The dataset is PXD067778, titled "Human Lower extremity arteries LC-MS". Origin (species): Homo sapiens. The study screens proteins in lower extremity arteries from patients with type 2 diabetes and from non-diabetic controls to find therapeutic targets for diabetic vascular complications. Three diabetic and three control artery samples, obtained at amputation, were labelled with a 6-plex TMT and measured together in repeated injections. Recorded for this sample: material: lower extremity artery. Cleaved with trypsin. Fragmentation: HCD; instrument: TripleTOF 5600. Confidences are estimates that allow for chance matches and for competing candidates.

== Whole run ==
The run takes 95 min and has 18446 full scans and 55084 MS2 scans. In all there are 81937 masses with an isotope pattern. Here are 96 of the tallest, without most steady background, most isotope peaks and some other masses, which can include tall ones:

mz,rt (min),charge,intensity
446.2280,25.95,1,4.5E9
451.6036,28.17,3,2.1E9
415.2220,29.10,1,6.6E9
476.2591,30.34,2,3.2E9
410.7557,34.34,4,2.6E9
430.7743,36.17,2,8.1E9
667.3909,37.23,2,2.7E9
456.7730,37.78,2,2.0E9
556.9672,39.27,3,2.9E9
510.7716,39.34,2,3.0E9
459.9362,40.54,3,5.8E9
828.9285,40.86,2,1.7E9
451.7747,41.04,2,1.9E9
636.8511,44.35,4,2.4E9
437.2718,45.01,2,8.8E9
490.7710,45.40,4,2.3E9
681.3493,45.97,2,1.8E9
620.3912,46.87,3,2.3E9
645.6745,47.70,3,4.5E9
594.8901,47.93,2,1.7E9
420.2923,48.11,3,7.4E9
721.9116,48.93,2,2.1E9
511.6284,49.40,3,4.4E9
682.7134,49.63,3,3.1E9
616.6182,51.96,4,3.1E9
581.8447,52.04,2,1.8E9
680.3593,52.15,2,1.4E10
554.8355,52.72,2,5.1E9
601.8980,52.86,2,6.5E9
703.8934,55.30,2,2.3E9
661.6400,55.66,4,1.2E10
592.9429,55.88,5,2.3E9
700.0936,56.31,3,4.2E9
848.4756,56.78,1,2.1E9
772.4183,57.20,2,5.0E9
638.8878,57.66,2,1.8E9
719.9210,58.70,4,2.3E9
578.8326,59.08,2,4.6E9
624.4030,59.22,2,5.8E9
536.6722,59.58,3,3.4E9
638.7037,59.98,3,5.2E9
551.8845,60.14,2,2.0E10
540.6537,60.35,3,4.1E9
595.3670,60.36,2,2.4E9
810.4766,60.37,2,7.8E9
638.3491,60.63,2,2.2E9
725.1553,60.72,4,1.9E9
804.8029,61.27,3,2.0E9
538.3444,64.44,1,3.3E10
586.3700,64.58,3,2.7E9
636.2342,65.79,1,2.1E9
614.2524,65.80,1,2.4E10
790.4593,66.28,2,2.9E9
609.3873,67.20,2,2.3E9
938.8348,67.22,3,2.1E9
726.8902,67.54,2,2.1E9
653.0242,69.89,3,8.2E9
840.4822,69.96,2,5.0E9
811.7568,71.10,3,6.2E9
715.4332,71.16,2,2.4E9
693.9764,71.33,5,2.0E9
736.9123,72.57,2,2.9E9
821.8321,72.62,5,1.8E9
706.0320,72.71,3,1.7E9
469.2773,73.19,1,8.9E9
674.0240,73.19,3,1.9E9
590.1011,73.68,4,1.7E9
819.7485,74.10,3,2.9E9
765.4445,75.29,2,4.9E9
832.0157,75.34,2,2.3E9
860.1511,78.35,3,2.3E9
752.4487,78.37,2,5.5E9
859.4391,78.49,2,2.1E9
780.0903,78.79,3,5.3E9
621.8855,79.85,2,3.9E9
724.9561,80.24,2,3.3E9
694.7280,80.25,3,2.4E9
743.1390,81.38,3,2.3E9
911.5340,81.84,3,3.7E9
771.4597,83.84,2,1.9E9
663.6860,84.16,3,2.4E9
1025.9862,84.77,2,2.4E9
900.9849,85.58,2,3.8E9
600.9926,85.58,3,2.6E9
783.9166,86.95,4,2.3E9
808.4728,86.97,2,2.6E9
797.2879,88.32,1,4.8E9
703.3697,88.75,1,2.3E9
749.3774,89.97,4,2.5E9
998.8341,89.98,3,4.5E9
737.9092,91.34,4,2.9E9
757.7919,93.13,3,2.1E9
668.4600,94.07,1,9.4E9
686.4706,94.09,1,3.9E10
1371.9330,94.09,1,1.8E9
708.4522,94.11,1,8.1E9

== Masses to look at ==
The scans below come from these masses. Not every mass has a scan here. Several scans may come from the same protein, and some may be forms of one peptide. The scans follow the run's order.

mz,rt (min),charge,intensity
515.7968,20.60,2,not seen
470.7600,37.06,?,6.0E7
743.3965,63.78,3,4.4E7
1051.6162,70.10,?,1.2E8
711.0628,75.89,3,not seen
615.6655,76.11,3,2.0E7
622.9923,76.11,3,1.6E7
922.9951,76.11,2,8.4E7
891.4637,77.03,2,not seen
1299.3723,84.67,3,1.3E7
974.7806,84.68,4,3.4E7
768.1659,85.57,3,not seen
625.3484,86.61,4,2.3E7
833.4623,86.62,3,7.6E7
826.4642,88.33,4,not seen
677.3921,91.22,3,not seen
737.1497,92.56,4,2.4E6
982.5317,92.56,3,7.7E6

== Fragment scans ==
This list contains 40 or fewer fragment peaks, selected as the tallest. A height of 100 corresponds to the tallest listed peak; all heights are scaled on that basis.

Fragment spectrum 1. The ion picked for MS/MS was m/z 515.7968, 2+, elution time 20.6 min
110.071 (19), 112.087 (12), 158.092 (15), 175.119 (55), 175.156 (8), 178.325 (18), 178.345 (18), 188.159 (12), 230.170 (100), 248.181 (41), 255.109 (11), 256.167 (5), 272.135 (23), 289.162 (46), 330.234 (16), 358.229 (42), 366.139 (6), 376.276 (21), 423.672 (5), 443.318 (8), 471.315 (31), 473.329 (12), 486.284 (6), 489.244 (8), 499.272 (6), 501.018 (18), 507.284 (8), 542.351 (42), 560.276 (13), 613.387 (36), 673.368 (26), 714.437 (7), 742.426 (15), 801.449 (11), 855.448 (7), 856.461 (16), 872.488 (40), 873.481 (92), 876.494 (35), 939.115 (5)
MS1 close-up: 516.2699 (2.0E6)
Peaks accounted for: 175.119 y(1) +R; 289.162 y(2) +N; 489.244 y(4) +AE; 560.276 y(5) +A; 673.368 y(6) +L; 358.229 b(1) +(tmt)-Q; 471.315 b(2) +L; 542.351 b(3) +A; 613.387 b(4) +A; 742.426 b(5) +E; 856.461 b(6) +N; 158.092 y(1)-NH3; 272.135 y(2)-NH3; 330.234 a(1); 443.318 a(2); 714.437 a(5); 507.284 prec-NH3^2; 256.167 internal-LAA; 112.087 R-NH3 immonium; 230.170 whole tag
Best candidate: (tmt)-QLAAENR (99%)
Source protein: Myosin-9 (MYH9, P35579)

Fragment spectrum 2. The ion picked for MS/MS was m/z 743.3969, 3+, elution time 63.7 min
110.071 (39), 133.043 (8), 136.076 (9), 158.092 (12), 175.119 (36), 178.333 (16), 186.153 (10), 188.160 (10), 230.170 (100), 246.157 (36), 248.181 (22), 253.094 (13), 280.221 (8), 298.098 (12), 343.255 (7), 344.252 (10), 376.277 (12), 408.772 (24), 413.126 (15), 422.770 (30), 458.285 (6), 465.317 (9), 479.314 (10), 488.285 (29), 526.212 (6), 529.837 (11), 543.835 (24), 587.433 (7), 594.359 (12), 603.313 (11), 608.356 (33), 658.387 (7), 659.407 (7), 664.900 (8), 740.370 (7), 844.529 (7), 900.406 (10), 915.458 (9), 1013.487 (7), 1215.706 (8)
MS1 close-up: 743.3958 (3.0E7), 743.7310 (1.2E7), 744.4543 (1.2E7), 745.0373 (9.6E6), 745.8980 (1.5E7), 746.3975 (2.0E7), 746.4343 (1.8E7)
Peaks accounted for: 175.119 y(1) +R; 246.157 y(2) +A; 488.285 y(4) +LE; 603.313 y(5) +D; 740.370 y(6) +H; 900.406 y(7) +C(cam); 1013.487 y(8) +I; 587.433 b(1) +(tmt)-K(tmt); 844.529 b(3) +QE; 422.770 b(3)^2; 479.314 b(4)^2 +L; 543.835 b(5)^2 +E; 1215.706 b(6) +E; 608.356 b(6)^2; 664.900 b(7)^2 +I; 158.092 y(1)-NH3; 253.094 internal-HD; 298.098 internal-C(cam)H; 413.126 internal-C(cam)HD; 526.212 internal-IC(cam)HD; 110.071 H immonium; 133.043 C(cam) immonium; 230.170 whole tag
Best candidate: (tmt)-K(tmt)QELEEIC(cam)HDLEAR (99%)
Source protein: Myosin-9 (MYH9, P35579)

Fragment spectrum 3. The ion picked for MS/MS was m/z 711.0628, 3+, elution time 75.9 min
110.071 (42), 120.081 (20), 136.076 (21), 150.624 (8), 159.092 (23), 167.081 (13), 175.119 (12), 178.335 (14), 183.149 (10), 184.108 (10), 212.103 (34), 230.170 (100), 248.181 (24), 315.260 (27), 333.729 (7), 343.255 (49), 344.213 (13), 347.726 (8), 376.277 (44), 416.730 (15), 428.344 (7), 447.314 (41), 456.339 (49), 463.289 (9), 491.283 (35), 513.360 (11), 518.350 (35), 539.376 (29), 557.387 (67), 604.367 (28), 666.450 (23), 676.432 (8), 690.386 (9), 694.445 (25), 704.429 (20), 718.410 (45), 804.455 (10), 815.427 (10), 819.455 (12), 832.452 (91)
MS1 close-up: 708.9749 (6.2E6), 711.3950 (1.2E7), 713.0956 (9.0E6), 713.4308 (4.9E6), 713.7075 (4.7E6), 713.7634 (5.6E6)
Peaks accounted for: 376.277 y(1) +K(tmt); 447.314 y(2) +A; 518.350 y(3) +A; 704.429 y(4) +W; 819.455 y(5) +D; 344.213 b(1) +(tmt)-N; 491.283 b(2) +F; 604.367 b(3) +I; 718.410 b(4) +N; 832.452 b(5) +N; 815.427 b(5)-NH3; 463.289 a(2); 804.455 a(5); 184.108 internal-NP-CO; 212.103 internal-NP; 120.081 F immonium; 159.092 W immonium; 230.170 whole tag
Best candidate: (tmt)-NFINNPLAQADWAAK(tmt) (99%)
Source protein: Myosin-9 (MYH9, P35579)

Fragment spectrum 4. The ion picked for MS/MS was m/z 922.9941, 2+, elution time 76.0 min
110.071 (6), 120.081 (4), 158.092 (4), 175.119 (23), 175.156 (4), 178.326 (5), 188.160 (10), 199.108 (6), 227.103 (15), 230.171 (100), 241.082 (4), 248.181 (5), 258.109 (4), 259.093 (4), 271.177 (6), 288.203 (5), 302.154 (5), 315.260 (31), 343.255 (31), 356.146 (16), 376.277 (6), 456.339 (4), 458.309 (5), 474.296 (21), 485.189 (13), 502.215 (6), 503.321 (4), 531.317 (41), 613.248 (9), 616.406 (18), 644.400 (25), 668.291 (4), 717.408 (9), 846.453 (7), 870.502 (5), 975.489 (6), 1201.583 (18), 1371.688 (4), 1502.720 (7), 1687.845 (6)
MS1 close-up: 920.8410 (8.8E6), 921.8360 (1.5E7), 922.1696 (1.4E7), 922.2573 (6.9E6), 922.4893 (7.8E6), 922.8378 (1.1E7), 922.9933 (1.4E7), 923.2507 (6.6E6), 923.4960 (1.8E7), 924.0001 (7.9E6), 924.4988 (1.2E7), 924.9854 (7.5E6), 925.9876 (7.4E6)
Peaks accounted for: 175.119 y(1) +R; 288.203 y(2) +L; 458.309 y(4) +GL; 717.408 y(6) +QM; 846.453 y(7) +E; 975.489 y(8) +E; 1201.583 y(10) +PE; 1371.688 y(12) +GI; 343.255 b(1) +(tmt)-I; 474.296 b(2) +M; 531.317 b(3) +G; 644.400 b(4) +I; 870.502 b(6) +PE; 158.092 y(1)-NH3; 271.177 y(2)-NH3; 315.260 a(1); 503.321 a(3); 616.406 a(4); 199.108 internal-PE-CO; 227.103 internal-PE; 241.082 internal-EE-H2O; 258.109 internal-EQ; 259.093 internal-EE; 302.154 internal-MGI; 356.146 internal-PEE; 485.189 internal-PEEE; 613.248 internal-PEEEQ; 230.171 whole tag
Best candidate: (tmt)-IMGIPEEEQMGLLR (99%)
Source protein: Myosin-9 (MYH9, P35579)

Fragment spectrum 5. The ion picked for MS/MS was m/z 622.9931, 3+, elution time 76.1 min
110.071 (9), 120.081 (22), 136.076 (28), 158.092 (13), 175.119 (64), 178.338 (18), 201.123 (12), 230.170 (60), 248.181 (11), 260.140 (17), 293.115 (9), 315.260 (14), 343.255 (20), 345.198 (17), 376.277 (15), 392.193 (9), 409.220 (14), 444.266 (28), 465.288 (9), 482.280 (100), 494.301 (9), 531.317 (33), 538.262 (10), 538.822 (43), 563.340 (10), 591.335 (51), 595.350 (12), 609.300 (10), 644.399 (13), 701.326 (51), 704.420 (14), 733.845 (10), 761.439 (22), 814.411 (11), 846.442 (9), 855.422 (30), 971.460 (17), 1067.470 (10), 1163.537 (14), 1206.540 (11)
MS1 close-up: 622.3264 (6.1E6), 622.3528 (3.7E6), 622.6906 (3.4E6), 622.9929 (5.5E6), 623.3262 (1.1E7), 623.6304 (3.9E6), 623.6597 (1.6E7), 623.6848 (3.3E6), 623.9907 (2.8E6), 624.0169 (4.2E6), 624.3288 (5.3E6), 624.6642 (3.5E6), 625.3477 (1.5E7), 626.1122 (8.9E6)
Peaks accounted for: 175.119 y(1) +R; 343.255 b(1) +(tmt)-I; 531.317 b(3) +MG; 644.399 b(4) +I; 158.092 y(1)-NH3; 1206.540 y(10)-NH3; 315.260 a(1); 230.170 whole tag
Best candidate: (tmt)-IMGIPEEEQMGLLR with a sodium ion in place of a proton (+21.982 Da) (unlocalised) (40%)
Source protein: Myosin-9 (MYH9, P35579), if the peptide is right

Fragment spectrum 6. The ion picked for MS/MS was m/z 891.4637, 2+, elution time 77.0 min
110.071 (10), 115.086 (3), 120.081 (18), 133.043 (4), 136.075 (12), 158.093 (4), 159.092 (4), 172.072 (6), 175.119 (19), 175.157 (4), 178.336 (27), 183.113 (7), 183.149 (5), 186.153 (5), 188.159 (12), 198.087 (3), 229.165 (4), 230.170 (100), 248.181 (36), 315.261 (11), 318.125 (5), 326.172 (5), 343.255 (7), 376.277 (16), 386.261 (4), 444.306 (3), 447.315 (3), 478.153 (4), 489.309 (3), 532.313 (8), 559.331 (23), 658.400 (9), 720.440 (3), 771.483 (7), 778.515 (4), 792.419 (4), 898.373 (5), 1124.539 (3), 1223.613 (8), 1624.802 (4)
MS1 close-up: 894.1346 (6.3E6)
Peaks accounted for: 175.119 y(1) +R; 898.373 y(7); 1124.539 y(9) +II; 1223.613 y(10) +V; 343.255 b(1) +(tmt)-I; 444.306 b(2) +T; 559.331 b(3) +D; 658.400 b(4) +V; 771.483 b(5) +I; 158.093 y(1)-NH3; 318.125 y(2)-NH3; 478.153 y(3)-NH3; 315.261 a(1); 120.081 F immonium; 133.043 C(cam) immonium; 230.170 whole tag
Best candidate: (tmt)-ITDVIIGFQAC(cam)C(cam)R (99%)
Source protein: Myosin-9 (MYH9, P35579)

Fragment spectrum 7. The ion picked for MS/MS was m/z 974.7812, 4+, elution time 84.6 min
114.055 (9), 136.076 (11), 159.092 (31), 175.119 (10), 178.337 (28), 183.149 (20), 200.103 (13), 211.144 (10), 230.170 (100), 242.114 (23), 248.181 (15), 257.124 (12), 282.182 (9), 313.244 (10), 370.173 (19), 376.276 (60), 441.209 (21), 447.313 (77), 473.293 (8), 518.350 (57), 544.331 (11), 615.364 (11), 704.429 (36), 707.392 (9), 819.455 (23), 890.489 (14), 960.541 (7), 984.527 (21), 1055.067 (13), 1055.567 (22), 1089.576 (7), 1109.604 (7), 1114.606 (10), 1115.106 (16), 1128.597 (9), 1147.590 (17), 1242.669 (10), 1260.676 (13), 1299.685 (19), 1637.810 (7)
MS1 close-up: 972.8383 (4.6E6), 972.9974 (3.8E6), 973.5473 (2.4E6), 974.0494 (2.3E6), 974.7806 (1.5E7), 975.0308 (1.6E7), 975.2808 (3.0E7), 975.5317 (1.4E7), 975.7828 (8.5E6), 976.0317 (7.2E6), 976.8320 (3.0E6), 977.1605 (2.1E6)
Relative to scan 3, this peptide measures about 1764.93 Da heavier. Recurring here: that scan's y(1), y(2), y(3), y(4) and y(5).
Peaks accounted for: 376.276 y(1) +K(tmt); 447.313 y(2) +A; 518.350 y(3) +A; 704.429 y(4) +W; 819.455 y(5) +D; 890.489 y(6) +A; 1089.576 y(8) +AQ; 707.392 y(11)^2 +NPL; 114.055 b(1) +(ac)-A; 242.114 b(2) +Q; 370.173 b(3) +Q; 441.209 b(4) +A; 984.527 b(7) +ADK(tmt); 1147.590 b(8) +Y; 1260.676 b(9) +L; 1055.067 b(14)^2; 1128.597 b(15)^2 +F; 1242.669 b(9)-H2O; 183.149 internal-PL-CO; 200.103 internal-QA; 211.144 internal-PL; 257.124 internal-QQ; 282.182 internal-PLA; 473.293 internal-DK(tmt); 544.331 internal-ADK(tmt); 615.364 internal-AADK(tmt); 136.076 Y immonium; 159.092 W immonium; 230.170 whole tag; 1055.567 b(14)^2 13C
Best candidate: (ac)-AQQAADK(tmt)YLYVDK(tmt)NFINNPLAQADWAAK(tmt) (99%)
Source protein: Myosin-9 (MYH9, P35579)

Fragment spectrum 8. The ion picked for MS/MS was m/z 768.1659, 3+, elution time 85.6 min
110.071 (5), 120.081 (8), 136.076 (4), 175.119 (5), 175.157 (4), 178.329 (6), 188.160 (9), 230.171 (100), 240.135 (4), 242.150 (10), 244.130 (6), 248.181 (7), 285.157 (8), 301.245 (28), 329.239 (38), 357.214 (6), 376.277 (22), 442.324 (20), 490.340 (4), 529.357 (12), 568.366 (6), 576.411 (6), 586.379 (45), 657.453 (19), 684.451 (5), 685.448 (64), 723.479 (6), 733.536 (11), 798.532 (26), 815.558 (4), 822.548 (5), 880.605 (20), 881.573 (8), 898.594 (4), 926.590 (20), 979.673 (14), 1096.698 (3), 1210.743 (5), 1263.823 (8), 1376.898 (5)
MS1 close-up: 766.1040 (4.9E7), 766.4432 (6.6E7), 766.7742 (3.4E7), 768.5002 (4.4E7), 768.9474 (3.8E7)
Peaks accounted for: 376.277 y(1) +K(tmt); 733.536 y(2) +K(tmt); 880.605 y(3) +F; 979.673 y(4) +V; 490.340 y(4)^2; 1263.823 y(7) +GNI; 1376.898 y(8) +L; 329.239 b(1) +(tmt)-V; 442.324 b(2) +I; 529.357 b(3) +S; 586.379 b(4) +G; 685.448 b(5) +V; 798.532 b(6) +L; 926.590 b(7) +Q; 1096.698 b(9) +LG; 1210.743 b(10) +N; 568.366 b(4)-H2O; 301.245 a(1); 657.453 a(5); 898.594 a(7); 242.150 internal-LQ; 244.130 internal-SGV; 285.157 internal-LGN; 357.214 internal-ISGV; 120.081 F immonium; 230.171 whole tag
Best candidate: (tmt)-VISGVLQLGNIVFK(tmt)K(tmt) (99%)
Source protein: Myosin-9 (MYH9, P35579)

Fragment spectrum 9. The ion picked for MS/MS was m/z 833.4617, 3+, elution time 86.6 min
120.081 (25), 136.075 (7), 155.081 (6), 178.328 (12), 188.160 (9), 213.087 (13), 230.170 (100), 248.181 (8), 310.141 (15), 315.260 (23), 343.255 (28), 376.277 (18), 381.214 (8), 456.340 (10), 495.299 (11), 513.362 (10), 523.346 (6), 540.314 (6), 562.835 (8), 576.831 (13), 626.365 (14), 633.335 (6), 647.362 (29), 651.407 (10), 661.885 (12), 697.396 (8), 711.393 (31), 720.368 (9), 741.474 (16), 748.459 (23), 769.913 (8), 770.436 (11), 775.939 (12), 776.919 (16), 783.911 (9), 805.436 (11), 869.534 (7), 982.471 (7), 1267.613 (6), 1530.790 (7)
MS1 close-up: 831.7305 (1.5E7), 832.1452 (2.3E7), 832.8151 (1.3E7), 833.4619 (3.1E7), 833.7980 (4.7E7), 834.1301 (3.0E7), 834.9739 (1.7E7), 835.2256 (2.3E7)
Peaks accounted for: 376.277 y(1) +K(tmt); 523.346 y(2) +F; 651.407 y(4) +GA; 748.459 y(5) +P; 1530.790 y(13); 343.255 b(1) +(tmt)-I; 456.340 b(2) +I; 513.362 b(3) +G; 741.474 b(5) +LD; 869.534 b(6) +Q; 315.260 a(1); 120.081 F immonium; 230.170 whole tag
Best candidate: (tmt)-IIGLDQVAGMSETALPGAFK(tmt), carrying a sodium ion in place of a proton (+21.982 Da) at an undetermined site (90%)
Source protein: Myosin-9 (MYH9, P35579)

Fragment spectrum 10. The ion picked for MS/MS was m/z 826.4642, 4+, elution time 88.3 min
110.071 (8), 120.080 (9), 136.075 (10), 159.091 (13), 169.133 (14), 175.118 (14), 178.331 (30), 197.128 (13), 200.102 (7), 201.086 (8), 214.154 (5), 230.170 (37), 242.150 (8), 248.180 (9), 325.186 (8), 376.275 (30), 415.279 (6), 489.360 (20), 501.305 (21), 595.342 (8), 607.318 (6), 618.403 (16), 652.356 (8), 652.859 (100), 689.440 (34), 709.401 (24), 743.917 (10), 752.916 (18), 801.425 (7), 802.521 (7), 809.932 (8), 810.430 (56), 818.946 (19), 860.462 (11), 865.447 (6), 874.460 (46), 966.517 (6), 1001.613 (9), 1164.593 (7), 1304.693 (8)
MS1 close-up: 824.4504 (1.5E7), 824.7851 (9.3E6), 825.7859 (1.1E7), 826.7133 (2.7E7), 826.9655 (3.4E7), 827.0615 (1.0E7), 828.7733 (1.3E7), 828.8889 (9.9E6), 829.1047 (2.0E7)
Peaks accounted for: 376.275 y(1) +K(tmt); 489.360 y(2) +L; 618.403 y(3) +E; 689.440 y(4) +A; 802.521 y(5) +I; 415.279 b(3)^2 +(tmt)-K(tmt)LE; 501.305 b(5)^2 +GD; 595.342 b(7)^2 +ST; 652.859 b(8)^2 +D; 709.401 b(9)^2 +L; 752.916 b(10)^2 +S; 810.430 b(11)^2 +D; 874.460 b(12)^2 +Q; 966.517 b(14)^2 +IA; 743.917 b(10)-H2O^2; 801.425 b(11)-H2O^2; 865.447 b(12)-H2O^2; 200.102 internal-QA; 201.086 internal-AE; 214.154 internal-QI-CO; 242.150 internal-QI; 230.170 whole tag
Best candidate: (tmt)-K(tmt)LEGDSTDLSDQIAELQAQIAELK(tmt) (99%)
Source protein: Myosin-9 (MYH9, P35579)

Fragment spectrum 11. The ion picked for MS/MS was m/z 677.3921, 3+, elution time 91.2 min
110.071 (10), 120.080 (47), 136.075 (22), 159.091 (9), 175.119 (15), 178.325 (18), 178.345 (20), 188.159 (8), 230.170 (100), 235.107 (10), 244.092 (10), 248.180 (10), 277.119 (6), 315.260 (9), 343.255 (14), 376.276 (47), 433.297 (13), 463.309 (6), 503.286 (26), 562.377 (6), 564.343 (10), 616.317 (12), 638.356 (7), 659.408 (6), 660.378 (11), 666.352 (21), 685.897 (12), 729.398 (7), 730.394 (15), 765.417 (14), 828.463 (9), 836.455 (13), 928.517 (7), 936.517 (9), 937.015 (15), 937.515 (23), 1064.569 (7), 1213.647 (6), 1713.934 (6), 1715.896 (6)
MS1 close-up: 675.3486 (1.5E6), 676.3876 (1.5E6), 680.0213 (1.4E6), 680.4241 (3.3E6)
Peaks accounted for: 376.276 y(1) +K(tmt); 463.309 y(2) +S; 685.897 y(10)^2; 343.255 b(1) +(tmt)-L; 660.378 b(4) +TTD; 315.260 a(1); 120.080 F immonium; 230.170 whole tag
Best candidate: (tmt)-LTTDFNVIVEALSK(tmt) with a sodium ion in place of a proton (+21.982 Da); the site is not settled (35%)
Source protein: Lupus La protein (SSB, P05455), if the peptide is right

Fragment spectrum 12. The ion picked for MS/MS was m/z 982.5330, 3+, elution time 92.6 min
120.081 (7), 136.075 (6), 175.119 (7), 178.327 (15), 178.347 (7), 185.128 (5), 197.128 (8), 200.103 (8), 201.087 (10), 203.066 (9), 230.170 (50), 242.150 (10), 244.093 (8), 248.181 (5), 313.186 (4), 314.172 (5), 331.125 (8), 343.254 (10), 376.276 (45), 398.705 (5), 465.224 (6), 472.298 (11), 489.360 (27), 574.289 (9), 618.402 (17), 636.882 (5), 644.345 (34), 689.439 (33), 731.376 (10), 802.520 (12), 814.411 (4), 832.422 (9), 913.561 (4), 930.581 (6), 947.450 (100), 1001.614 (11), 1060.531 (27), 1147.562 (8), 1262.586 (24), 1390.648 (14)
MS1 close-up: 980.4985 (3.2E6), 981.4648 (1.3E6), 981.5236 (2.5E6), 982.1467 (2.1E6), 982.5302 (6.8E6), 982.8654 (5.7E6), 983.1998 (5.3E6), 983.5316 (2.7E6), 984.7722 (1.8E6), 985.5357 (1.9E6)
Against scan 10, the neutral mass is about 357.25 Da lighter. Shared peaks include scan 10's y(1), y(2), y(3), y(4) and y(5).
Peaks accounted for: 376.276 y(1) +K(tmt); 489.360 y(2) +L; 618.402 y(3) +E; 689.439 y(4) +A; 802.520 y(5) +I; 930.581 y(6) +Q; 1001.614 y(7) +A; 343.254 b(1) +(tmt)-L; 472.298 b(2) +E; 644.345 b(4) +GD; 731.376 b(5) +S; 832.422 b(6) +T; 947.450 b(7) +D; 1060.531 b(8) +L; 1147.562 b(9) +S; 1262.586 b(10) +D; 1390.648 b(11) +Q; 913.561 y(6)-NH3; 814.411 b(6)-H2O; 185.128 internal-IA; 200.103 internal-QA; 201.087 internal-AE; 203.066 internal-DS; 242.150 internal-QI; 244.093 internal-DQ; 313.186 internal-QIA; 314.172 internal-IAE; 331.125 internal-SDQ; 230.170 whole tag
Best candidate: (tmt)-LEGDSTDLSDQIAELQAQIAELK(tmt) (99%)
Source protein: Myosin-9 (MYH9, P35579)

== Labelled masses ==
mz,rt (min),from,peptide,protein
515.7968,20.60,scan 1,(tmt)-QLAAENR,MYH9
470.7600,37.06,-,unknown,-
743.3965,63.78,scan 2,(tmt)-K(tmt)QELEEIC(cam)HDLEAR,MYH9
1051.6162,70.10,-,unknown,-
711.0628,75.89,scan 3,(tmt)-NFINNPLAQADWAAK(tmt),MYH9
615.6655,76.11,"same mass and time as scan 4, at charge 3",(tmt)-IMGIPEEEQMGLLR,MYH9
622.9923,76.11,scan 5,(tmt)-IMGIPEEEQMGLLR + a sodium ion in place of a proton (+21.982 Da) (site open) (only a guess),"MYH9, if the peptide is right"
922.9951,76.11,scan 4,(tmt)-IMGIPEEEQMGLLR,MYH9
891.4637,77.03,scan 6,(tmt)-ITDVIIGFQAC(cam)C(cam)R,MYH9
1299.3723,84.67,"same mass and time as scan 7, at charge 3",(ac)-AQQAADK(tmt)YLYVDK(tmt)NFINNPLAQADWAAK(tmt),MYH9
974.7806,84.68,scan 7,(ac)-AQQAADK(tmt)YLYVDK(tmt)NFINNPLAQADWAAK(tmt),MYH9
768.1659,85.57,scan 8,(tmt)-VISGVLQLGNIVFK(tmt)K(tmt),MYH9
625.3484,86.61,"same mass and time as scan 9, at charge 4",(tmt)-IIGLDQVAGMSETALPGAFK(tmt) + a sodium ion in place of a proton (+21.982 Da) (site open),MYH9
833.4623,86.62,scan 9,"(tmt)-IIGLDQVAGMSETALPGAFK(tmt) and a sodium ion in place of a proton (+21.982 Da), position not fixed by the fragments",MYH9
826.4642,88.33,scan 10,(tmt)-K(tmt)LEGDSTDLSDQIAELQAQIAELK(tmt),MYH9
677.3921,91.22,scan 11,"(tmt)-LTTDFNVIVEALSK(tmt) plus a sodium ion in place of a proton (+21.982 Da), site not determined (only a guess)","SSB, if the peptide is right"
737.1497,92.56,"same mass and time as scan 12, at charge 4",(tmt)-LEGDSTDLSDQIAELQAQIAELK(tmt),MYH9
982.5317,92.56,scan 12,(tmt)-LEGDSTDLSDQIAELQAQIAELK(tmt),MYH9

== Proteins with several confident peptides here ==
- Scans 1, 2, 3, 4, 6, 7, 8, 9, 10 and 12: 10 peptides of Myosin-9 (MYH9, P35579). These scans cover residues 2-29, 328-356, 618-637, 779-791, 861-867, 910-923 and 1052-1075 of its 1960 residues. Scan 5 may belong here too.